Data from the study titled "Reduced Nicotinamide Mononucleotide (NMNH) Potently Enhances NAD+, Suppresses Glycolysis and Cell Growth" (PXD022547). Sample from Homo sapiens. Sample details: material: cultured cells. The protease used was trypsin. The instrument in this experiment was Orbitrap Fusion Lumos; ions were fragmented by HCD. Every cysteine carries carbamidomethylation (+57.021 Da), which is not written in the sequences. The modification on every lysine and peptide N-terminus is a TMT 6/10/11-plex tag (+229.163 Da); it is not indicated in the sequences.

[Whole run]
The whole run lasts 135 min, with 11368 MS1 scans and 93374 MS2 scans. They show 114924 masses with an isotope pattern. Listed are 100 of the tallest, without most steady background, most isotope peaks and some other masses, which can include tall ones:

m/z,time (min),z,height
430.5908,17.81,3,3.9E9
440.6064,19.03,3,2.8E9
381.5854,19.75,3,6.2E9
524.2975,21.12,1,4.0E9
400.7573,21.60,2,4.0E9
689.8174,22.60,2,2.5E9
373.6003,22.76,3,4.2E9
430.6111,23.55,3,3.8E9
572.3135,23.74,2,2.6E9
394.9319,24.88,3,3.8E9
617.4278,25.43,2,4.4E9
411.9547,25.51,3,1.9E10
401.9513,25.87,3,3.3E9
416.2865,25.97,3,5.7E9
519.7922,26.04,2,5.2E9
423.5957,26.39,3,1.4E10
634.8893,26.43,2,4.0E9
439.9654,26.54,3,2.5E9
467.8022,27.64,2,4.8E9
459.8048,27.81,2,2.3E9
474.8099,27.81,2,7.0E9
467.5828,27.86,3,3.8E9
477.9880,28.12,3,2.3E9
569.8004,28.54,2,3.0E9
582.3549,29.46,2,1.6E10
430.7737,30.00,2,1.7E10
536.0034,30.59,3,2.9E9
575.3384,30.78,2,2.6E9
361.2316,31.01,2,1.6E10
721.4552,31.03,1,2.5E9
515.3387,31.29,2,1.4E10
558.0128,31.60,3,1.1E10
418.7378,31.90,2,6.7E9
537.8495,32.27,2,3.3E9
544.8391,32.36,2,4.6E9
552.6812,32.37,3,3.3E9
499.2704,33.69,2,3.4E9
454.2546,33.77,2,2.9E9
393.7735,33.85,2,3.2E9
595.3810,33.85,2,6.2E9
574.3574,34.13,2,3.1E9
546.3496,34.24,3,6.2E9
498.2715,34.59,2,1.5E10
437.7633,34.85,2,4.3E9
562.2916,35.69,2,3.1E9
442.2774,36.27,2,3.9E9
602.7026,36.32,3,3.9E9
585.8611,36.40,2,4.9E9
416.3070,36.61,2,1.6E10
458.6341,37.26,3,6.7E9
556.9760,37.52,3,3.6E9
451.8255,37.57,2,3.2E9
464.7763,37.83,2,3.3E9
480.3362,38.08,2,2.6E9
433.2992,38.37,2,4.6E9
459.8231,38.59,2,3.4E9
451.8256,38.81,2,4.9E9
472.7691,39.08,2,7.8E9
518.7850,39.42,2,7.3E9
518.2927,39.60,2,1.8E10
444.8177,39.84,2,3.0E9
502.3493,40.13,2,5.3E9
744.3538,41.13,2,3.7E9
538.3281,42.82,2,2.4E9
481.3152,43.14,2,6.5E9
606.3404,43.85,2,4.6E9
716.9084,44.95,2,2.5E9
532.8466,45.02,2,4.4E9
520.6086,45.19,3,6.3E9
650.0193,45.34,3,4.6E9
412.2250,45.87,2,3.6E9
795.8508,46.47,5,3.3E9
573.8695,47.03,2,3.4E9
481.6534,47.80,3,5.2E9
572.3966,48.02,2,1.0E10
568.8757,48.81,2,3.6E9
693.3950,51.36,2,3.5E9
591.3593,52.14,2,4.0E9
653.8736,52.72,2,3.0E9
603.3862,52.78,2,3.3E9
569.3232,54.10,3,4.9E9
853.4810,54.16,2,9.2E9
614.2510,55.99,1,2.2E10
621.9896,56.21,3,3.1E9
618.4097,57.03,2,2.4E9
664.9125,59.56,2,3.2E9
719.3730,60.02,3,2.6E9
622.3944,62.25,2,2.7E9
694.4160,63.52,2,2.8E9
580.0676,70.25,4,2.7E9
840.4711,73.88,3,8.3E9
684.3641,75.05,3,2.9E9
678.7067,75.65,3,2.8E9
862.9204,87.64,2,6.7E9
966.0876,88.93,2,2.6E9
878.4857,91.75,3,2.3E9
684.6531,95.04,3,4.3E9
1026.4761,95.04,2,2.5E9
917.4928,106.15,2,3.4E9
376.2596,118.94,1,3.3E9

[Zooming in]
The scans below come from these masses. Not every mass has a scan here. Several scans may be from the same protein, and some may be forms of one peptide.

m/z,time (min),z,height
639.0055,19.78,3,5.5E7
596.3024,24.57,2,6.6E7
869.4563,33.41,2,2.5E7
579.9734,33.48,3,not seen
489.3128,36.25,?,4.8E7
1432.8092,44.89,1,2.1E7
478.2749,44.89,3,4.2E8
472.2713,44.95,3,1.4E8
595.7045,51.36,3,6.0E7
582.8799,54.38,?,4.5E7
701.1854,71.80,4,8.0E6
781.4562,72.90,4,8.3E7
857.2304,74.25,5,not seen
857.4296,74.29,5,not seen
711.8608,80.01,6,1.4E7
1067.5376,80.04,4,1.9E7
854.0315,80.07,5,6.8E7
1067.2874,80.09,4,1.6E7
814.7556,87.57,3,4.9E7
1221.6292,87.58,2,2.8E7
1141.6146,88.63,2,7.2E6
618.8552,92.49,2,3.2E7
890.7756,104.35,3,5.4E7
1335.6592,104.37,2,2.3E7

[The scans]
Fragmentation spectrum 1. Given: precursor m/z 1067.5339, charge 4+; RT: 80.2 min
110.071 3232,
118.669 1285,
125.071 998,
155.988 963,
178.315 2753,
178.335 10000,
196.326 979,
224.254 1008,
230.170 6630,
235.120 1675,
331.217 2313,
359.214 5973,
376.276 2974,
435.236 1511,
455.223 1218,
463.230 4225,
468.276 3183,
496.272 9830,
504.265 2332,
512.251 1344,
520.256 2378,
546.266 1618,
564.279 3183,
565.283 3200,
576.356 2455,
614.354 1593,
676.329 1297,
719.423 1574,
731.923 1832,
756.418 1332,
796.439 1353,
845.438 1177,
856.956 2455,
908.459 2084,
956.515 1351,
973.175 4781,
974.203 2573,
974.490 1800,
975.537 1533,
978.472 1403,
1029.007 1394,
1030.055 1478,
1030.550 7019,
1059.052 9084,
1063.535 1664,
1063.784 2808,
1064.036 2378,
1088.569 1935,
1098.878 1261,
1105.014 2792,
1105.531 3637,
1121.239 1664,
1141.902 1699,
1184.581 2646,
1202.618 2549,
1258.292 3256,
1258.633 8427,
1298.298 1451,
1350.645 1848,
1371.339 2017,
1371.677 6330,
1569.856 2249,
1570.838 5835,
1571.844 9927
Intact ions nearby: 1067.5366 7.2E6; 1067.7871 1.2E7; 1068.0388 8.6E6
Peak labels:
ion	m/z
y1 +K	376.276
y3 +AE	576.356
y9²⁺	731.923
y10²⁺ +E	796.439
y14²⁺	1030.550
y20³⁺	973.175
b1 +E	359.214
b2 +H	496.272
b5 +PWE	908.459
b6²⁺ +V	504.265
b9 +MPD	1350.645
a1	331.217
a2	468.276
internal PWEV	512.251
imm(H)	110.071
tag ion	230.170
Interpretation: EHPWEVMPDLYFYRDPEEIEKEEQ[+0.9840]AAAEK (prob. 20%); EHPWEVMPDLYFYRDPEEIEKEEQAAAEK via the M+1 peak (prob. 10%)
Deamidation and a 13C precursor both add about 1 Da.

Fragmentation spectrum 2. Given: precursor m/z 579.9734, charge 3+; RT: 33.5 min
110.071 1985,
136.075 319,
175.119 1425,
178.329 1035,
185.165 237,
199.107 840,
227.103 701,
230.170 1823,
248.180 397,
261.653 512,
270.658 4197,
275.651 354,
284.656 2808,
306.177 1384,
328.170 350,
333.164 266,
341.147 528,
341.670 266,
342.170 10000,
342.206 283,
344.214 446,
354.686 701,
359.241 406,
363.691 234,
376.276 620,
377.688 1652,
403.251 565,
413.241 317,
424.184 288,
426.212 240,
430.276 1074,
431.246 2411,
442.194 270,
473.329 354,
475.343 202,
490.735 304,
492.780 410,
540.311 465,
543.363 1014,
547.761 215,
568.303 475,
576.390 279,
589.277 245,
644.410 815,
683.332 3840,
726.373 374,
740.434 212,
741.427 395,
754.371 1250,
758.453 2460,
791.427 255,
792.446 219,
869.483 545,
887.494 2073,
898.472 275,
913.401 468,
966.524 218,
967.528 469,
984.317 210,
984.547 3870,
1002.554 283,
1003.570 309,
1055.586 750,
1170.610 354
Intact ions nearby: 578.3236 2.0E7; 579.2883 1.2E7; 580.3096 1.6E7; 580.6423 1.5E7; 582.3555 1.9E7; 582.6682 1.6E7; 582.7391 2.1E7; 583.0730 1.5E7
Peak labels:
ion	m/z
y1 +R	175.119
y3 +AI	359.241
y4 +A	430.276
y5 +L	543.363
y6 +T	644.410
y7 +N	758.453
y8 +E	887.494
y9 +P	984.547
y9²⁺	492.780
y10 +A	1055.586
y11 +D	1170.610
y14²⁺ +GSH	726.373
b2 +GG	344.214
b3 +S	431.246
b4 +H	568.303
b4²⁺	284.656
b5 +D	683.332
b5²⁺	342.170
b6 +A	754.371
b6²⁺	377.688
b7²⁺ +P	426.212
b8²⁺ +E	490.735
b9²⁺ +N	547.761
y7-H2O	740.434
y7-NH3	741.427
y8-H2O	869.483
y9-NH3	967.528
b4-H2O²⁺	275.651
b5-H2O²⁺	333.164
b10-H2O²⁺	589.277
a3	403.251
a4	540.311
internal PE-CO	199.107
internal PE	227.103
internal PEN	341.147
internal PENT	442.194
imm(H)	110.071
tag ion	230.170
Interpretation: GGSHDAPENTLAAIR (prob. 99%)

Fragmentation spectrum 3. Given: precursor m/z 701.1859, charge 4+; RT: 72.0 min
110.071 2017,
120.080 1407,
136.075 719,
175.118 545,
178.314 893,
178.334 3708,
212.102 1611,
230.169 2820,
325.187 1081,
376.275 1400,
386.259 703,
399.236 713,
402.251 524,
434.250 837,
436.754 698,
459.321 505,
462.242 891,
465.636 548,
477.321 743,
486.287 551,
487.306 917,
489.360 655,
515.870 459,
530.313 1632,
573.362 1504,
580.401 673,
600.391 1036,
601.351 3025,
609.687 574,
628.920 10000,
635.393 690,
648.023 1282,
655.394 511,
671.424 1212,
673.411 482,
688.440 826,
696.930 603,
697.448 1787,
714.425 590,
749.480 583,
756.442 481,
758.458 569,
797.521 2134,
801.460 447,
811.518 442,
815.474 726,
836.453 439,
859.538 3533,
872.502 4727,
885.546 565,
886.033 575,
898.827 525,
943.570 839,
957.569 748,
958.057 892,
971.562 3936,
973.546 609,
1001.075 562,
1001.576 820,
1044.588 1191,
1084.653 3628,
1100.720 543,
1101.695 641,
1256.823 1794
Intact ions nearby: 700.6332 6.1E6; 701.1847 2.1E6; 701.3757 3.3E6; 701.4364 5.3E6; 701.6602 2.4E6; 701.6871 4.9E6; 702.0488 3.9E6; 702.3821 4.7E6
Peak labels:
ion	m/z
y1 +K	376.275
y5²⁺	515.870
y7 +PE	1256.823
y7²⁺	628.920
y8²⁺ +H	697.448
y11²⁺ +PNI	859.538
y11³⁺	573.362
b2 +GV	386.259
b3 +T	487.306
b4 +I	600.391
b5 +A	671.424
b6 +S	758.458
b7 +G	815.474
b8 +G	872.502
b9 +V	971.562
b10 +L	1084.653
y8-H2O²⁺	688.440
a9	943.570
prec-NH3⁴⁺	696.930
internal PN	212.102
internal LPN	325.187
internal PNIH	462.242
imm(H)	110.071
tag ion	230.169
Interpretation: GVTIASGGVLPNIHPELLAKK (prob. 99%)
Likely co-fragmented peptide: TAQALSSGSGSQETKIPISLVLR, 4+, precursor 701.16. Ions: y1 175.118, b2 402.251, b3 530.313, b4 601.351, y7 797.521, b6 801.460

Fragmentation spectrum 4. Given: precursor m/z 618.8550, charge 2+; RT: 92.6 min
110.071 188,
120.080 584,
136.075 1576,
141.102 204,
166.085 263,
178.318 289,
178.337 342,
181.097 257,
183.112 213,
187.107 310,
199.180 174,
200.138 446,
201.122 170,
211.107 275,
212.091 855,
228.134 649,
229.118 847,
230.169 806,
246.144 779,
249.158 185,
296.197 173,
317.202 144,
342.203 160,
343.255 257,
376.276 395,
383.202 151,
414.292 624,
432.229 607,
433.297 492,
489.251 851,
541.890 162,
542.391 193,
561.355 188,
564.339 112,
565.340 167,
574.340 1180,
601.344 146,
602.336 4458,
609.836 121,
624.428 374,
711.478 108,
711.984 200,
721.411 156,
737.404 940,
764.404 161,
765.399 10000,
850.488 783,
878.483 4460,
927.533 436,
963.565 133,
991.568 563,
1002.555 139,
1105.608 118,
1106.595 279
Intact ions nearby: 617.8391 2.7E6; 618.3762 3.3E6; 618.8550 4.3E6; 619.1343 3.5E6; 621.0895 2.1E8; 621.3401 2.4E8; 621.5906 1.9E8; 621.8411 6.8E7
Peak labels:
ion	m/z
y2 +NL	246.144
b1 +S	317.202
b2 +D	432.229
b3 +G	489.251
b4 +I	602.336
b5 +Y	765.399
b6 +I	878.483
b7 +I	991.568
b8 +N	1105.608
y2-H2O	228.134
y2-NH3	229.118
y3-NH3	342.203
a4	574.340
a5	737.404
a6	850.488
imm(Y)	136.075
tag ion	230.169
Interpretation: SDGIYIINL (prob. 99%)

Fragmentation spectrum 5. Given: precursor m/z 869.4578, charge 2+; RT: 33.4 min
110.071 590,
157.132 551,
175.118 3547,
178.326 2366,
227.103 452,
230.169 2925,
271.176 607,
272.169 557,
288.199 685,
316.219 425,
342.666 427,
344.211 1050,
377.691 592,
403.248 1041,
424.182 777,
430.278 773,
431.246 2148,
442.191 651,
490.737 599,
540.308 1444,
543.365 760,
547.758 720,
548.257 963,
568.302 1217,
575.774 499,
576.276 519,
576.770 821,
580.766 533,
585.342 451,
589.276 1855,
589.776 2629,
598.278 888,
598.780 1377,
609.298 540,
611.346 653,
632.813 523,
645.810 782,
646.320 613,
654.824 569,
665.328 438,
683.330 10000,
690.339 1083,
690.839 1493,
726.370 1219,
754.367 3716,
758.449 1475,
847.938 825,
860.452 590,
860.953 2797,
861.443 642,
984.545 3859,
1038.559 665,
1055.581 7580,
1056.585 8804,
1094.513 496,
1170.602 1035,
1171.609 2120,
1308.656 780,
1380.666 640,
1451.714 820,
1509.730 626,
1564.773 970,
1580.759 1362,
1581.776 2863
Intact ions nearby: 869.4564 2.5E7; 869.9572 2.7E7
The same neutral mass as scan 2, at another charge and at about the same time. The peaks in common include scan 2's y1, y4, y5, y7, y9, y10, y11 and y14²⁺.
Peak labels:
ion	m/z
y1 +R	175.118
y2 +I	288.199
y4 +AA	430.278
y5 +L	543.365
y7 +NT	758.449
y9 +PE	984.545
y10 +A	1055.581
y11 +D	1170.602
y14 +GSH	1451.714
y14²⁺	726.370
b2 +GG	344.211
b3 +S	431.246
b4 +H	568.302
b5 +D	683.330
b6 +A	754.367
b8²⁺ +PE	490.737
b9 +N	1094.513
b9²⁺	547.758
b10²⁺ +T	598.278
b11 +L	1308.656
b11²⁺	654.824
b12²⁺ +A	690.339
y2-NH3	271.176
y10-NH3	1038.559
b5-H2O	665.328
b10-H2O²⁺	589.276
b10-NH3²⁺	589.776
b11-H2O²⁺	645.810
b11-NH3²⁺	646.320
a2	316.219
a3	403.248
a4	540.308
prec-H2O²⁺	860.452
prec-NH3²⁺	860.953
internal PE	227.103
internal PENT	442.191
imm(H)	110.071
tag ion	230.169
b9²⁺ iso1	548.257
b12²⁺ iso1	690.839
y10 iso1	1056.585
Interpretation: GGSHDAPENTLAAIR (prob. 99%)

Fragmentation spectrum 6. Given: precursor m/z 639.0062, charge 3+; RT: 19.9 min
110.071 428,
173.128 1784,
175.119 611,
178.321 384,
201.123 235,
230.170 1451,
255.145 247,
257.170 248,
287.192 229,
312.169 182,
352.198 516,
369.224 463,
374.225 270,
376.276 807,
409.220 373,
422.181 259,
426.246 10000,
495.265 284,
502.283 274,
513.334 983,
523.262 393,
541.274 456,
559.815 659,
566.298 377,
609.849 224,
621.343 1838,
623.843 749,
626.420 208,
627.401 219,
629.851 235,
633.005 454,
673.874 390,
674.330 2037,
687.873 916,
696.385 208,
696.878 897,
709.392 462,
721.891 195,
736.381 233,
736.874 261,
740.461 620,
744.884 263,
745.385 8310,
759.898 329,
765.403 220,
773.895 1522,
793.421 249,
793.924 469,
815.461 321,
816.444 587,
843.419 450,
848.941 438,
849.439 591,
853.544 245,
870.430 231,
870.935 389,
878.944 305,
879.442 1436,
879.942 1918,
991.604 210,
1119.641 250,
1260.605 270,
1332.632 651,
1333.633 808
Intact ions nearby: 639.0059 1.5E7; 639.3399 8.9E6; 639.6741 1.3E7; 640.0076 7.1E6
Peak labels:
ion	m/z
y1 +R	175.119
y3 +PP	369.224
y4 +G	426.246
y5 +N[+0.9840]	541.274
y9²⁺	621.343
b1 +G	287.192
b2 +S	374.225
b3 +Q	502.283
b5 +GD	674.330
b7²⁺ +SK	559.815
b8²⁺ +Q	623.843
b9²⁺ +Q	687.873
b10²⁺ +N[+0.9840]	745.385
b11²⁺ +G	773.895
y2-NH3	255.145
y3-NH3	352.198
y4-NH3	409.220
b10-H2O²⁺	736.381
b10-NH3²⁺	736.874
prec-H2O³⁺	633.005
tag ion	230.170
Interpretation: GSQGDSKQQN[+0.9840]GPPR (prob. 99%)

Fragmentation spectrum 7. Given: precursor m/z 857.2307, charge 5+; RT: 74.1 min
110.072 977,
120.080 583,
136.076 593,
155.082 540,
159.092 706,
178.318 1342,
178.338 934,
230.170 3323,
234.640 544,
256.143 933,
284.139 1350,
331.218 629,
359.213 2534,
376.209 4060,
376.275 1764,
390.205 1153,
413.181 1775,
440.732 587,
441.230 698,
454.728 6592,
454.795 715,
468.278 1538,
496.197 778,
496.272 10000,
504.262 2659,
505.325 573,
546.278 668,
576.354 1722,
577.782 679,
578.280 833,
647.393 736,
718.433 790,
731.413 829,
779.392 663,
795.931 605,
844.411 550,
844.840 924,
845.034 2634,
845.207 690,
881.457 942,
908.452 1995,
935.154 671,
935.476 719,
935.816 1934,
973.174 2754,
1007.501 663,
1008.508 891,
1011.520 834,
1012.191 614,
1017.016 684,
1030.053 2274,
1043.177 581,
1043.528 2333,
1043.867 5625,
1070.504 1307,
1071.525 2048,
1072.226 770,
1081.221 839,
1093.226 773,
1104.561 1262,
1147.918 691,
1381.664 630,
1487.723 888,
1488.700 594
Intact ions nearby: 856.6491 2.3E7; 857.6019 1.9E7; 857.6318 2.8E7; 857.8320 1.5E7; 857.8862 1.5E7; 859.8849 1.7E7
Peak labels:
ion	m/z
y1 +K	376.275
y2 +E	505.325
y3 +A	576.354
y4 +A	647.393
y5 +A	718.433
y8 +EEQ	1104.561
y9²⁺ +K	731.413
y10²⁺ +E	795.931
y14²⁺	1030.053
y19³⁺	935.154
y22³⁺ +PDL	1043.528
b1 +E	359.213
b2 +H	496.272
b4 +PW	779.392
b4²⁺	390.205
b5 +E	908.452
b5²⁺	454.728
b6 +V	1007.501
b6²⁺	504.262
b7²⁺ +M[+15.9949]	577.782
a1	331.218
a2	468.278
internal PW-CO	256.143
internal PW	284.139
internal PWE	413.181
imm(H)	110.072
imm(F)	120.080
imm(Y)	136.076
imm(W)	159.092
tag ion	230.170
b7²⁺ iso1	578.280
y22³⁺ iso1	1043.867
Interpretation: EHPWEVM[+15.9949]PDLYFYRDPEEIEKEEQAAAEK (prob. 99%)

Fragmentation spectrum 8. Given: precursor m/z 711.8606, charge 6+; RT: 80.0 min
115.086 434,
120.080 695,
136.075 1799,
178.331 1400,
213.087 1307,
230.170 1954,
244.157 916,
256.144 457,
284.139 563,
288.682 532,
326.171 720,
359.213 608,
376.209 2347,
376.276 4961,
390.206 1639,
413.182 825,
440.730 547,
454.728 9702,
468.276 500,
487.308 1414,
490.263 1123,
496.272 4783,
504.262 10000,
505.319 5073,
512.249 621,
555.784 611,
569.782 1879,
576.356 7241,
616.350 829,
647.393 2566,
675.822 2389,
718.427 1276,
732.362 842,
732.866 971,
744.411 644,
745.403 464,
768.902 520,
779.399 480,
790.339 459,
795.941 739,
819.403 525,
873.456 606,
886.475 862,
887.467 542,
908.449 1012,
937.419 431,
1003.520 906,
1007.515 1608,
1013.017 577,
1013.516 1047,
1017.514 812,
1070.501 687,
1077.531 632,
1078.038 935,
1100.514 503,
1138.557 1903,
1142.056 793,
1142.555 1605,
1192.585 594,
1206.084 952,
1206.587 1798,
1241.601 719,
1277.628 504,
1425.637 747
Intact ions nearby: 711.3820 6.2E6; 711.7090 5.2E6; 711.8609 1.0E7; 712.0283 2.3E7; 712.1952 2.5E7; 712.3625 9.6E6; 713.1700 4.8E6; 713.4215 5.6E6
Relative to scan 7, the neutral mass is about 16.00 Da lighter. Shared peaks include scan 7's b6, b6²⁺, y1, y2, y3, y4, y5 and y10²⁺. Moved by the same mass, divided by the ion's charge: that scan's b7²⁺ to 569.782.
Peak labels:
ion	m/z
y1 +K	376.276
y2 +E	505.319
y3 +A	576.356
y3²⁺	288.682
y4 +A	647.393
y5 +A	718.427
y10²⁺	795.941
b1 +E	359.213
b2 +H	496.272
b4 +PW	779.399
b4²⁺	390.206
b5 +E	908.449
b5²⁺	454.728
b6 +V	1007.515
b6²⁺	504.262
b7 +M	1138.557
b7²⁺	569.782
b9²⁺ +PD	675.822
b10²⁺ +L	732.362
y2-H2O	487.308
y2-H2O²⁺	244.157
a2	468.276
internal PD	213.087
internal PW-CO	256.144
internal PW	284.139
internal PDL	326.171
internal PWE	413.182
internal PWEV	512.249
internal EKE	616.350
internal KEEQ	744.411
imm(F)	120.080
imm(Y)	136.075
tag ion	230.170
b10²⁺ iso1	732.866
Interpretation: EHPWEVMPDLYFYRDPEEIEKEEQAAAEK (prob. 99%)

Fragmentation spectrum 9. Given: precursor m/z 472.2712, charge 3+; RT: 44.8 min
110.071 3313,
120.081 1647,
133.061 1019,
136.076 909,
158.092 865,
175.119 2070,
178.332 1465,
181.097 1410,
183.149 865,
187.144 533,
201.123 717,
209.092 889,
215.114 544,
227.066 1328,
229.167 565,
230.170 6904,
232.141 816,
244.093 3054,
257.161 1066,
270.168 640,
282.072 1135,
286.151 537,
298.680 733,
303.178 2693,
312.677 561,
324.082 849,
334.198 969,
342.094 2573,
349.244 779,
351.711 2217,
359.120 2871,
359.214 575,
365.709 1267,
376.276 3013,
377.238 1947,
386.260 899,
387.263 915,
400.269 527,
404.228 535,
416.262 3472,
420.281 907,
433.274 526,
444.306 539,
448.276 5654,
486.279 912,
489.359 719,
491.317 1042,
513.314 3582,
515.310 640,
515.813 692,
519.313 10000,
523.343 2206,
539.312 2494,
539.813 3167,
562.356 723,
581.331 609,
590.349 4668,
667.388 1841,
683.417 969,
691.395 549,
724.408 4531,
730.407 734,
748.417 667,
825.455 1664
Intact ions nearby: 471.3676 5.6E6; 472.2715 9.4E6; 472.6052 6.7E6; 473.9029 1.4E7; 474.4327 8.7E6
Peak labels:
ion	m/z
y1 +R	175.119
y2 +G	232.141
y3 +A	303.178
y4 +I	416.262
y5 +P	513.314
y5²⁺	257.161
y6²⁺ +T[-18.0106]	298.680
y7 +A	667.388
y7²⁺	334.198
y8 +G	724.408
y9 +T	825.455
b1 +F	377.238
b2 +A	448.276
b3 +A	519.313
b4 +A	590.349
b5 +T	691.395
b6 +G	748.417
y1-NH3	158.092
y2-NH3	215.114
y3-NH3	286.151
y9-H2O²⁺	404.228
b6-H2O	730.407
a1	349.244
a2	420.281
a3	491.317
a4	562.356
internal T[-18.0106]P	181.097
imm(F)	120.081
tag ion	230.170
Interpretation: FAAATGAT[-18.0106]PIAGR (prob. 90%)

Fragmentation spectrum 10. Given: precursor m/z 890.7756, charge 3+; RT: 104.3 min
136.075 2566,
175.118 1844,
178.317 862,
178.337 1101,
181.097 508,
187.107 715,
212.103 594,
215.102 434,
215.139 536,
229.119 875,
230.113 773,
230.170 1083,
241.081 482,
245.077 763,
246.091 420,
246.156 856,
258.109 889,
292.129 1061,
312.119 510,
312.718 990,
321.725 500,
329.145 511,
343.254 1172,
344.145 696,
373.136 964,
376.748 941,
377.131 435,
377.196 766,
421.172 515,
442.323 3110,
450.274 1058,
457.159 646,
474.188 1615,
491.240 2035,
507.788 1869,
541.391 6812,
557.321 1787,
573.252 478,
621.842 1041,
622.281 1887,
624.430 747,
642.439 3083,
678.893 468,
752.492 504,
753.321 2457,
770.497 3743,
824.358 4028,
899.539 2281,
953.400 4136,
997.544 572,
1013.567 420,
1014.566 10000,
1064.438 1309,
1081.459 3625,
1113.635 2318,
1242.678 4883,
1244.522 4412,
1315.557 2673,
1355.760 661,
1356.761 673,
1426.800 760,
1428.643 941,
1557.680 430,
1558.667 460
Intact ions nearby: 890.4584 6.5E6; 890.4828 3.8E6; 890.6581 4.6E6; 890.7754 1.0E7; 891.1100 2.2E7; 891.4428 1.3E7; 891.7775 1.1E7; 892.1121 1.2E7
Peak labels:
ion	m/z
y1 +R	175.118
y2 +A	246.156
y3 +M	377.196
y4 +N	491.240
y5 +M	622.281
y6 +M	753.321
y7 +A	824.358
y8 +E	953.400
y9 +Q	1081.459
y10 +Y	1244.522
y11 +A	1315.557
y12 +L	1428.643
y13 +E	1557.680
b1 +L	343.254
b2 +V	442.323
b3 +V	541.391
b4 +T	642.439
b5 +Q	770.497
b6 +E	899.539
b7 +D	1014.566
b8 +V	1113.635
b9 +E	1242.678
b10 +L	1355.760
b11 +A	1426.800
y9-NH3	1064.438
b4-H2O	624.430
b5-H2O	752.492
b7-NH3	997.544
internal DV-CO	187.107
internal TQ-H2O	212.103
internal DV	215.102
internal VE	229.119
internal TQ	230.113
internal ED	245.077
internal MN	246.091
internal QE	258.109
internal YQ	292.129
internal QEA	329.145
internal EDV	344.145
internal QED	373.136
internal MMN	377.131
internal YQE	421.172
imm(Y)	136.075
tag ion	230.170
b10 iso1	1356.761
Interpretation: LVVTQEDVELAYQEAMMNMAR (prob. 99%)

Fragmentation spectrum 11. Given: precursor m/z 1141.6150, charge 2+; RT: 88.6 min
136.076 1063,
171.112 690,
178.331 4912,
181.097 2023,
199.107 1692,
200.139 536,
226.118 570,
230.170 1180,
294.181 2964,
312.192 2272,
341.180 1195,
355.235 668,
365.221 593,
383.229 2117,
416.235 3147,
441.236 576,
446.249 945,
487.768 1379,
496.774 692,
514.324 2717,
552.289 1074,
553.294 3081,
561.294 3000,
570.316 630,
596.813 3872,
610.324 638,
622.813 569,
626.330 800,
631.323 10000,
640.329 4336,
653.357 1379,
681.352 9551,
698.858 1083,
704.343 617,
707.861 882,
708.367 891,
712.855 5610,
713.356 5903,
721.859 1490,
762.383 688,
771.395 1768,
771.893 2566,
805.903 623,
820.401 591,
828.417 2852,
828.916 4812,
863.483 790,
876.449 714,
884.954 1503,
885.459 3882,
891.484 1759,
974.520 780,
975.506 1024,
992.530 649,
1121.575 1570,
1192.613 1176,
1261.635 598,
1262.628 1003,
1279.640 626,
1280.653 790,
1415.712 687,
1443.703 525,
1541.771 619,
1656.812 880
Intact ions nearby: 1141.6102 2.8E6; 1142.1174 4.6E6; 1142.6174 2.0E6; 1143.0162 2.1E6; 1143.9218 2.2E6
Peak labels:
ion	m/z
y5	514.324
b2 +AD	416.235
b3 +H	553.294
b4 +Q	681.352
b6 +PL	891.484
b7 +T	992.530
b8 +E	1121.575
b9 +A	1192.613
b9²⁺	596.813
b10 +S	1279.640
b10²⁺	640.329
b11²⁺ +Y	721.859
b12 +V	1541.771
b12²⁺	771.395
b13²⁺ +N	828.417
b14²⁺ +L	884.954
b7-H2O	974.520
b7-NH3	975.506
b10-H2O	1261.635
b10-NH3	1262.628
b10-H2O²⁺	631.323
b11-H2O²⁺	712.855
b11-NH3²⁺	713.356
b12-H2O²⁺	762.383
b14-NH3²⁺	876.449
a4	653.357
internal PT-CO	171.112
internal PT-H2O	181.097
internal PT	199.107
internal QP	226.118
internal PLT-H2O	294.181
internal PLT	312.192
internal PTIA	383.229
internal PLTE	441.236
imm(Y)	136.076
tag ion	230.170
b12²⁺ iso1	771.893
b13²⁺ iso1	828.916
b10 iso1	1280.653
Interpretation: ADHQPLTEASYVNLPTIAL (prob. 99%)

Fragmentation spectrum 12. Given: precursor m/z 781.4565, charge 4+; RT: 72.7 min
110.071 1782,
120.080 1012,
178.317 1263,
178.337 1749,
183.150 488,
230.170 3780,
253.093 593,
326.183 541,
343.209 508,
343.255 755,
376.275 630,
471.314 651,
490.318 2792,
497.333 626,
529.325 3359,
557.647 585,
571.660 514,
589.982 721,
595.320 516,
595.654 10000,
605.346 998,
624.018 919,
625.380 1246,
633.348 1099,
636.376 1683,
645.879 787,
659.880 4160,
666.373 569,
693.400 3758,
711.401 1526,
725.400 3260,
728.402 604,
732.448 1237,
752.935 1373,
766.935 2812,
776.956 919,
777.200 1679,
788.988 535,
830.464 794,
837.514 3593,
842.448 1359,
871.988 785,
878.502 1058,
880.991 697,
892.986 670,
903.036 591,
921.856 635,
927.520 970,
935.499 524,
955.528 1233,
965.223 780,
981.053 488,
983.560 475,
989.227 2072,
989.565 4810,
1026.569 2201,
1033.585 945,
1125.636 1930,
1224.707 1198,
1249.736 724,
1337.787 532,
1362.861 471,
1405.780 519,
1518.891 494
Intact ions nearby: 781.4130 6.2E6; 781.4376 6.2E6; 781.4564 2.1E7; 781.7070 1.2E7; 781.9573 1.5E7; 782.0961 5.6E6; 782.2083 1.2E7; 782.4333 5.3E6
Peak labels:
ion	m/z
y1 +K	376.275
y3 +GG	490.318
y4 +D	605.346
y8²⁺	625.380
y10²⁺ +TI	732.448
y11²⁺ +L	788.988
y12²⁺ +P	837.514
y13²⁺ +M	903.036
y15²⁺ +FN	1033.585
y20³⁺	927.520
b1 +L	343.255
b2 +Q	471.314
b6²⁺	529.325
b8²⁺ +FN	659.880
b9²⁺ +M	725.400
b11²⁺ +PL	830.464
b12²⁺ +T	880.991
b14²⁺ +IS	981.053
b18³⁺	878.502
b12-H2O²⁺	871.988
prec-H2O⁴⁺	776.956
prec-NH3⁴⁺	777.200
imm(F)	120.080
tag ion	230.170
Interpretation: LQGGKDFNMPLTISSLKDGGK (prob. 99%)

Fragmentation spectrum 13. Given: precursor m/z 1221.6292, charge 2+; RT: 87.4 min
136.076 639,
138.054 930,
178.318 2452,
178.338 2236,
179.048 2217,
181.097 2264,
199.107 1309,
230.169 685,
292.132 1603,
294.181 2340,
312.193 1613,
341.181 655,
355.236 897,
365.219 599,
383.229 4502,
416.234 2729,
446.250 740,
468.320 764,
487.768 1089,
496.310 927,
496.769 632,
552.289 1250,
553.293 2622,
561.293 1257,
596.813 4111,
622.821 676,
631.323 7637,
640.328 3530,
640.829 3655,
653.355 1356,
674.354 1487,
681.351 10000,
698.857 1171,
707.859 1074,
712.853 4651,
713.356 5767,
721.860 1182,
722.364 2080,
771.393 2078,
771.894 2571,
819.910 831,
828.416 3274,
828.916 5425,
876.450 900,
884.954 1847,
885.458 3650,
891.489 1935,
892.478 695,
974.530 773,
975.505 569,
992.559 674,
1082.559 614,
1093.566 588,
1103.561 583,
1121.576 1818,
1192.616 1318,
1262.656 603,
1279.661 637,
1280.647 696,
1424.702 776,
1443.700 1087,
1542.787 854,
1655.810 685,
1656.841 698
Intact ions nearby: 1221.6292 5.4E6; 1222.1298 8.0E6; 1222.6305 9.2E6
Relative to scan 11, this peptide measures about 160.03 Da heavier. The peaks in common include that scan's b6, b8, b9, b10²⁺, b11²⁺, b12²⁺, b13²⁺ and b14²⁺. Moved by the same mass: that scan's y5 to 674.354 (y6 here).
Peak labels:
ion	m/z
y1 +C	179.048
y2 +L	292.132
y6	674.354
b2 +AD	416.234
b3 +H	553.293
b4 +Q	681.351
b6 +PL	891.489
b8 +TE	1121.576
b9 +A	1192.616
b10²⁺ +S	640.328
b11²⁺ +Y	721.860
b12²⁺ +V	771.393
b13 +N	1655.810
b13²⁺	828.416
b14²⁺ +L	884.954
b7-H2O	974.530
b7-NH3	975.505
b8-H2O	1103.561
b10-H2O²⁺	631.323
b11-H2O	1424.702
b11-H2O²⁺	712.853
b14-NH3²⁺	876.450
a4	653.355
internal PT-H2O	181.097
internal PT	199.107
internal PLT-H2O	294.181
internal PLT	312.193
internal PTIA	383.229
internal PTIAL	496.310
imm(Y)	136.076
tag ion	230.169
b10²⁺ iso1	640.829
b11-H2O²⁺ iso1	713.356
b12²⁺ iso1	771.894
b13²⁺ iso1	828.916
b14²⁺ iso1	885.458
Interpretation: ADHQPLTEASYVNLPTIALC (prob. 99%)

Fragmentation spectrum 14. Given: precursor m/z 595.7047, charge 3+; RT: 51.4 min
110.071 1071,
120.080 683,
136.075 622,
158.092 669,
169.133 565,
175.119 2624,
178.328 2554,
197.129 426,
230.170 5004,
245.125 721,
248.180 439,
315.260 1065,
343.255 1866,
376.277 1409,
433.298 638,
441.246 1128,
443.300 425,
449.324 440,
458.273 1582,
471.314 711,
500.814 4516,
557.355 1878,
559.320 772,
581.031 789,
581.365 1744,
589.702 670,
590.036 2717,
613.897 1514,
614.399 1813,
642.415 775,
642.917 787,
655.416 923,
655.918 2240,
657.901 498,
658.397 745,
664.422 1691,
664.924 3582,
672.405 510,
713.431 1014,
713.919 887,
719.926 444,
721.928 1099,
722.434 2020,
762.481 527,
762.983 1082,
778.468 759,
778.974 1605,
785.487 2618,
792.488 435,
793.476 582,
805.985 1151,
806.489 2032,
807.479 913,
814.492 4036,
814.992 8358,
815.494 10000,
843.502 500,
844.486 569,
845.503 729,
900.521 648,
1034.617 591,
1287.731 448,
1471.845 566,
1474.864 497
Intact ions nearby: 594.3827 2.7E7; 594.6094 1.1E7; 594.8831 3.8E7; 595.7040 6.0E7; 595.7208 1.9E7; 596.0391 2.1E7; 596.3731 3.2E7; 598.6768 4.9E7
Peak labels:
ion	m/z
y1 +R	175.119
y4 +PVS	458.273
y5 +T	559.320
y6 +L	672.405
y7 +L	785.487
y8 +D	900.521
y10²⁺ +GK	657.901
y11²⁺ +Q	721.928
b1 +I	343.255
b2 +Q	471.314
b4²⁺ +GK	443.300
b5²⁺ +D	500.814
b6²⁺ +L	557.355
b7²⁺ +L	613.897
b8²⁺ +T	664.422
b10²⁺ +PV	762.481
y1-NH3	158.092
y2-NH3	245.125
y4-NH3	441.246
b8-H2O²⁺	655.416
a1	315.260
prec-H2O³⁺	589.702
prec-NH3³⁺	590.036
tag ion	230.170
b7²⁺ iso1	614.399
y10²⁺ iso1	658.397
Interpretation: IQGKDLLTPVSR (prob. 99%)

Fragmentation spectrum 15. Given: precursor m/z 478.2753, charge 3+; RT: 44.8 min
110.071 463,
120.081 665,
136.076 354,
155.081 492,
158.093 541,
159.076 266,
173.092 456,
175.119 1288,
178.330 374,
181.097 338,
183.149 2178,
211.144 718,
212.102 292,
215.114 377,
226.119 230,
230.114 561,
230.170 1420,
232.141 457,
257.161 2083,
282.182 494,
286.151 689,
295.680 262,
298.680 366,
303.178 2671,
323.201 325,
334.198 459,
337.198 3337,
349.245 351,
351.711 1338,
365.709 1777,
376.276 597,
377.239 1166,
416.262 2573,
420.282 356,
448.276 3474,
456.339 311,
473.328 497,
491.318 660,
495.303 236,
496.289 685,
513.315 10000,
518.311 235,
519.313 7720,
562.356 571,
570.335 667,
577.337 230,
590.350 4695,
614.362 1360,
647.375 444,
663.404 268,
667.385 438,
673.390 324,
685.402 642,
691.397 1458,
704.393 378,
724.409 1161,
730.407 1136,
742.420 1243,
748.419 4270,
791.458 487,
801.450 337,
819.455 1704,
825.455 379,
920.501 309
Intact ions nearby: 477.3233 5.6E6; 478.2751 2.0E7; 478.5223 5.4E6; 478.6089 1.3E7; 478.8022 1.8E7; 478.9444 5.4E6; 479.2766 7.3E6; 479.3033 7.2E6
Against scan 9, the neutral mass is about 18.01 Da heavier. The peaks in common include that scan's b5, b6, y1, y2, y3, y4, y5 and y5²⁺. Moved by the same mass: that scan's y7 to 685.402, y8 to 742.420.
Peak labels:
ion	m/z
y1 +R	175.119
y2 +G	232.141
y3 +A	303.178
y4 +I	416.262
y5 +P	513.315
y5²⁺	257.161
y6 +T	614.362
y7 +A	685.402
y8 +G	742.420
b1 +F	377.239
b2 +A	448.276
b3 +A	519.313
b4 +A	590.350
b5 +T	691.397
b6 +G	748.419
b7 +A	819.455
b8 +T	920.501
y1-NH3	158.093
y2-NH3	215.114
y3-NH3	286.151
y5-NH3	496.289
y6-H2O²⁺	298.680
y7-H2O	667.385
y7-H2O²⁺	334.198
y8-H2O	724.409
y9-H2O	825.455
b5-H2O	673.390
b6-H2O	730.407
b7-H2O	801.450
a1	349.245
a2	420.282
a3	491.318
a4	562.356
a5	663.404
a7	791.458
internal AT-H2O	155.081
internal TG	159.076
internal AT	173.092
internal PI-CO	183.149
internal PI	211.144
internal ATG-H2O	212.102
internal ATG	230.114
internal PIA	282.182
imm(F)	120.081
tag ion	230.170
Interpretation: FAAATGATPIAGR (prob. 99%)

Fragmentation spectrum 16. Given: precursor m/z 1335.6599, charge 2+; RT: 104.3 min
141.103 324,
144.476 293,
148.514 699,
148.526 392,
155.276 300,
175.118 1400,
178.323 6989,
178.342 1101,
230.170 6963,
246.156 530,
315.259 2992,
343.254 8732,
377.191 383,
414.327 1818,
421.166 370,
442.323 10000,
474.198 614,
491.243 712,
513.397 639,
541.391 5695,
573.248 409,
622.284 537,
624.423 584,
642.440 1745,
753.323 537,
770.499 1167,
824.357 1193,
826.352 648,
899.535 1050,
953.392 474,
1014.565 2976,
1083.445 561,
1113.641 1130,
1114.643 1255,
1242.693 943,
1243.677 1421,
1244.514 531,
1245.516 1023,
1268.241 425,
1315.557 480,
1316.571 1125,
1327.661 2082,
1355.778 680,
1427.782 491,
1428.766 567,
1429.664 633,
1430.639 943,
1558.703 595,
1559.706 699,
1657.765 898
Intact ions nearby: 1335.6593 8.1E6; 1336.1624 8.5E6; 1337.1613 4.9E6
The same neutral mass as scan 10, in a different charge state and at about the same time. The peaks in common include scan 10's y3, y4, y5, y6, y7, y8, y10 and y11.
Peak labels:
ion	m/z
y1 +R	175.118
y2 +A	246.156
y3 +M	377.191
y4 +N	491.243
y5 +M	622.284
y6 +M	753.323
y7 +A	824.357
y8 +E	953.392
y10 +YQ	1244.514
y11 +A	1315.557
b1 +L	343.254
b2 +V	442.323
b3 +V	541.391
b4 +T	642.440
b5 +Q	770.499
b6 +E	899.535
b7 +D	1014.565
b8 +V	1113.641
b9 +E	1242.693
b10 +L	1355.778
b4-H2O	624.423
a1	315.259
a2	414.327
a3	513.397
tag ion	230.170
b8 iso1	1114.643
Interpretation: LVVTQEDVELAYQEAMMNMAR (prob. 99%)

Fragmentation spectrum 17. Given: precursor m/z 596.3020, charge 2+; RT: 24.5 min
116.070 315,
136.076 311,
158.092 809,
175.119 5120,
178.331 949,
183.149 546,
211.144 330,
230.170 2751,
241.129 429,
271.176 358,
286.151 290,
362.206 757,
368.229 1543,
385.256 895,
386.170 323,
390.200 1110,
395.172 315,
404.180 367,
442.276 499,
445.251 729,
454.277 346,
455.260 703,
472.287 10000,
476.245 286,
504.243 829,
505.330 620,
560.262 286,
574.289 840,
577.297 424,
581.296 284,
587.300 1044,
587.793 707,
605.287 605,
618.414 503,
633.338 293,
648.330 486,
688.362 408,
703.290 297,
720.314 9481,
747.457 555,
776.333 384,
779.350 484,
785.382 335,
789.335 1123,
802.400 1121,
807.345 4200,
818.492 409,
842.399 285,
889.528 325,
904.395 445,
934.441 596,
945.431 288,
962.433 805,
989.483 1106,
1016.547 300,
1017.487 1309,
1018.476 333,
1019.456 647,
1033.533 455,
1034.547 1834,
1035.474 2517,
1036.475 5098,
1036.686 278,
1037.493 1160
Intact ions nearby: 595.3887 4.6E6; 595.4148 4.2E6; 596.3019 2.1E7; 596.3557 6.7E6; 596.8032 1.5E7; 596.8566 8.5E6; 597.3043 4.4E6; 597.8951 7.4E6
Peak labels:
ion	m/z
y1 +R	175.119
y3 +PL	385.256
y4 +S	472.287
y6 +TD	688.362
y7 +N	802.400
b1 +C	390.200
b2 +N	504.243
b3 +T	605.287
b4 +D	720.314
b5 +S	807.345
b6 +P	904.395
b7 +L	1017.487
y1-NH3	158.092
y2-NH3	271.176
y3-NH3	368.229
y4-H2O	454.277
y4-NH3	455.260
y7-NH3	785.382
b4-NH3	703.290
b5-H2O	789.335
a1	362.206
a2	476.245
a3	577.297
a5	779.350
prec-H2O²⁺	587.300
prec-NH3²⁺	587.793
internal PL-CO	183.149
internal PL	211.144
tag ion	230.170
Interpretation: CNTDSPLR (prob. 99%)

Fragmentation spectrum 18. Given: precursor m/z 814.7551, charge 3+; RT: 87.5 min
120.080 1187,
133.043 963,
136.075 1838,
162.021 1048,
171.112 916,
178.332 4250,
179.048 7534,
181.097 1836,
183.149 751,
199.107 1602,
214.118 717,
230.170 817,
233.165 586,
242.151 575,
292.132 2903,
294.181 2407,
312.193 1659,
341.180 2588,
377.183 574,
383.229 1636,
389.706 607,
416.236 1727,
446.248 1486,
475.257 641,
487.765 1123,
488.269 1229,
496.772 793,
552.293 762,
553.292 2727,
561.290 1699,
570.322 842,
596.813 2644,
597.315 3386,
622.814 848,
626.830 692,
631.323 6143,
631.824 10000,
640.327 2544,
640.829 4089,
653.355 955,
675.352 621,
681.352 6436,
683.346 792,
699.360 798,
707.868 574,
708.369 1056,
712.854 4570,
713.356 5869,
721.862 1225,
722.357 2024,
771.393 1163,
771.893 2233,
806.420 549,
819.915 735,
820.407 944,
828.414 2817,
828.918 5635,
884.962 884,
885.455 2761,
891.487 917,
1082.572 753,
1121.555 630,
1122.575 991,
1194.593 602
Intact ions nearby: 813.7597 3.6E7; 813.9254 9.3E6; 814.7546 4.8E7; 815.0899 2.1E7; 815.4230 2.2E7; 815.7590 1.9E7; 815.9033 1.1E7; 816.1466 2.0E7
Same neutral mass as scan 13, in a different charge state and at about the same time. The peaks in common include that scan's b6, b10²⁺, b11²⁺, b12²⁺, b13²⁺, b14²⁺, y1 and y2.
Peak labels:
ion	m/z
y1 +C	179.048
y2 +L	292.132
b2 +AD	416.236
b3 +H	553.292
b4 +Q	681.352
b4²⁺	341.180
b5²⁺ +P	389.706
b6 +L	891.487
b6²⁺	446.248
b7²⁺ +T	496.772
b8²⁺ +E	561.290
b9²⁺ +A	596.813
b10²⁺ +S	640.327
b11²⁺ +Y	721.862
b12²⁺ +V	771.393
b13²⁺ +N	828.414
b14²⁺ +L	884.962
b7-H2O²⁺	487.765
b10-H2O²⁺	631.323
b11-H2O²⁺	712.854
a4	653.355
internal PT-CO	171.112
internal PT-H2O	181.097
internal PT	199.107
internal VN	214.118
internal PLT-H2O	294.181
internal PLT	312.193
internal YVN	377.183
internal PTIA	383.229
imm(C(cam))	133.043
imm(Y)	136.075
tag ion	230.170
b7-H2O²⁺ iso1	488.269
b9²⁺ iso1	597.315
b11-H2O²⁺ iso1	713.356
b11²⁺ iso1	722.357
Interpretation: ADHQPLTEASYVNLPTIALC (prob. 99%)

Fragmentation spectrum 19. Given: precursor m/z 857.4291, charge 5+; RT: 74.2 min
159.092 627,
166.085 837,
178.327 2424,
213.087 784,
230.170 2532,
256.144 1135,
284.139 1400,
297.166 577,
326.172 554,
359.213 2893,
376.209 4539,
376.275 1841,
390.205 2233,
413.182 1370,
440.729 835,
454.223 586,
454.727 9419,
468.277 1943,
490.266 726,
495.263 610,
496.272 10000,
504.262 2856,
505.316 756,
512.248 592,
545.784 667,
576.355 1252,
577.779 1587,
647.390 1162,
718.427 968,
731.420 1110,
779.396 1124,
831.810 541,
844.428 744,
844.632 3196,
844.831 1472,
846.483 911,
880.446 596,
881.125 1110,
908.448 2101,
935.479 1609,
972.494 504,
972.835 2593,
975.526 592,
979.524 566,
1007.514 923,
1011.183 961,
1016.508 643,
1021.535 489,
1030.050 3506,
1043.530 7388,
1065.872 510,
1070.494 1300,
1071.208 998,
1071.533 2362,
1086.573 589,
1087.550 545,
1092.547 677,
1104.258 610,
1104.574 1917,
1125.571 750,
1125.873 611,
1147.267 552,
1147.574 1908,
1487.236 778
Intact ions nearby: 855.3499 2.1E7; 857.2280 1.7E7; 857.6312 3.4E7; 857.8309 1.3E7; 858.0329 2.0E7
Relative to scan 7, the neutral mass is about 0.99 Da heavier. Recurring here: scan 7's y1, y2, y3, y4, y5, y8, y9²⁺ and y14²⁺. Shifted by that mass, divided by the ion's charge: that scan's y19³⁺ to 935.479.
Peak labels:
ion	m/z
y1 +K	376.275
y2 +E	505.316
y3 +A	576.355
y4 +A	647.390
y5 +A	718.427
y6 +Q	846.483
y7 +E	975.526
y8 +E	1104.574
y9²⁺ +K	731.420
y14²⁺	1030.050
y15²⁺ +D	1087.550
y18³⁺ +FYR[+0.9840]	881.125
y19³⁺ +Y	935.479
b1 +E	359.213
b2 +H	496.272
b3²⁺ +P	297.166
b4 +W	779.396
b4²⁺	390.205
b5 +E	908.448
b5²⁺	454.727
b6 +V	1007.514
b6²⁺	504.262
b7²⁺ +M[+15.9949]	577.779
y8-H2O	1086.573
y14-NH3²⁺	1021.535
a2	468.277
a5	880.446
a6	979.524
prec-CH4SO⁵⁺	844.632
prec⁴⁺	1071.533
internal PD	213.087
internal PW-CO	256.144
internal PW	284.139
internal PDL	326.172
internal PWE	413.182
internal PWEV	512.248
imm(W)	159.092
tag ion	230.170
prec-CH4SO⁵⁺ iso1	844.831
Interpretation: EHPWEVM[+15.9949]PDLYFYR[+0.9840]DPEEIEKEEQAAAEK (prob. 65%); EHPWEVM[+15.9949]PDLYFYRDPEEIEKEEQAAAEK via the M+1 peak (prob. 20%)
Deamidation and a 13C precursor both add about 1 Da.

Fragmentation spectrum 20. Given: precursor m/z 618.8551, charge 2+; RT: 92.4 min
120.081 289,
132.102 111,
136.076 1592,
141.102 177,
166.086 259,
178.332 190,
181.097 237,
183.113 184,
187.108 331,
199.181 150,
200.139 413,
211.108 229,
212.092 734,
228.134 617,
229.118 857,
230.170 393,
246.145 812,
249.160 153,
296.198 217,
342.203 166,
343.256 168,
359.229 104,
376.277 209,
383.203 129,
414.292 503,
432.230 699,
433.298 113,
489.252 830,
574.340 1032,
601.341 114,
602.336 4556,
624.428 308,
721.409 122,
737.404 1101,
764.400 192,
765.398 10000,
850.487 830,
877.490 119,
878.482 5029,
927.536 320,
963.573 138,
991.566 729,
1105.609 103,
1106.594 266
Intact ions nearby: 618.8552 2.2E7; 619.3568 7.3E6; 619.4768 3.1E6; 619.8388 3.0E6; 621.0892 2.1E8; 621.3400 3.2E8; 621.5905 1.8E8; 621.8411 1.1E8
Same precursor as scan 4 and at about the same time. The peaks in common include that scan's b2, b3, b4, b5, b6, b7, b8 and y2.
Peak labels:
ion	m/z
y1 +L	132.102
y2 +N	246.145
y3 +I	359.229
b2 +SD	432.230
b3 +G	489.252
b4 +I	602.336
b5 +Y	765.398
b6 +I	878.482
b7 +I	991.566
b8 +N	1105.609
y2-H2O	228.134
y2-NH3	229.118
y3-NH3	342.203
a4	574.340
a5	737.404
a6	850.487
a7	963.573
imm(Y)	136.076
tag ion	230.170
Interpretation: SDGIYIINL (prob. 99%)

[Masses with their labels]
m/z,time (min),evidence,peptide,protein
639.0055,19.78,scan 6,GSQGDSKQQN[+0.9840]GPPR,PDLIM5
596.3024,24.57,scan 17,CNTDSPLR,RPSA2 (or a close relative)
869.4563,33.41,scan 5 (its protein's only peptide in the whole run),GGSHDAPENTLAAIR,GDE1 (rests on one peptide)
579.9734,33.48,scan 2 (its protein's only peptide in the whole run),GGSHDAPENTLAAIR,GDE1 (rests on one peptide)
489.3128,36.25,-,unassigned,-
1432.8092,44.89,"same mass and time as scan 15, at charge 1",FAAATGATPIAGR,RPSA2 (or a close relative)
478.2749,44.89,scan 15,FAAATGATPIAGR,RPSA2 (or a close relative)
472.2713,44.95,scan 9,FAAATGAT[-18.0106]PIAGR,RPSA2 (or a close relative)
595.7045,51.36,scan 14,IQGKDLLTPVSR,FTO
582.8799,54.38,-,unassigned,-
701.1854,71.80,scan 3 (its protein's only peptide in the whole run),GVTIASGGVLPNIHPELLAKK,MACROH2A1 (rests on one peptide)
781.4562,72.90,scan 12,LQGGKDFNMPLTISSLKDGGK,PDLIM5
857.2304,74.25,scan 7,EHPWEVM[+15.9949]PDLYFYRDPEEIEKEEQAAAEK,RPSA2 (or a close relative)
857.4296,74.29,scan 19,EHPWEVM[+15.9949]PDLYFYR[+0.9840]DPEEIEKEEQAAAEK (uncertain),RPSA2 (or a close relative)
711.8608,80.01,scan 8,EHPWEVMPDLYFYRDPEEIEKEEQAAAEK,RPSA2 (or a close relative)
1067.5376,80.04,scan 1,EHPWEVMPDLYFYRDPEEIEKEEQ[+0.9840]AAAEK (only a guess),"RPSA2 (or a close relative), if the peptide is right"
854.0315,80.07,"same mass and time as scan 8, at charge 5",EHPWEVMPDLYFYRDPEEIEKEEQAAAEK,RPSA2 (or a close relative)
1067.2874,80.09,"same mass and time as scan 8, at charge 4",EHPWEVMPDLYFYRDPEEIEKEEQAAAEK,RPSA2 (or a close relative)
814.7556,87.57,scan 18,ADHQPLTEASYVNLPTIALC,RPSA2 (or a close relative)
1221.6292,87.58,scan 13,ADHQPLTEASYVNLPTIALC,RPSA2 (or a close relative)
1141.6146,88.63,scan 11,ADHQPLTEASYVNLPTIAL,RPSA2 (or a close relative)
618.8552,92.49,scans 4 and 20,SDGIYIINL,RPSA2 (or a close relative)
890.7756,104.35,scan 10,LVVTQEDVELAYQEAMMNMAR,SEPHS1
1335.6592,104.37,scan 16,LVVTQEDVELAYQEAMMNMAR,SEPHS1

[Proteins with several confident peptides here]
- Scans 4, 7, 8, 9, 11, 13, 15, 17, 18, 19 and 20: 6 peptides of Small ribosomal subunit protein uS2B (RPSA2, A0A8I5KQE6). These scans cover residues 43-51, 90-102, 129-155 and 192-220 of its 295 residues. Each could also come from a close relative. Scan 1 may belong here too.
- Scans 6 and 12: 2 peptides of PDZ and LIM domain protein 5 (PDLIM5, Q96HC4). These scans cover residues 18-38 and 227-240 of its 596 residues.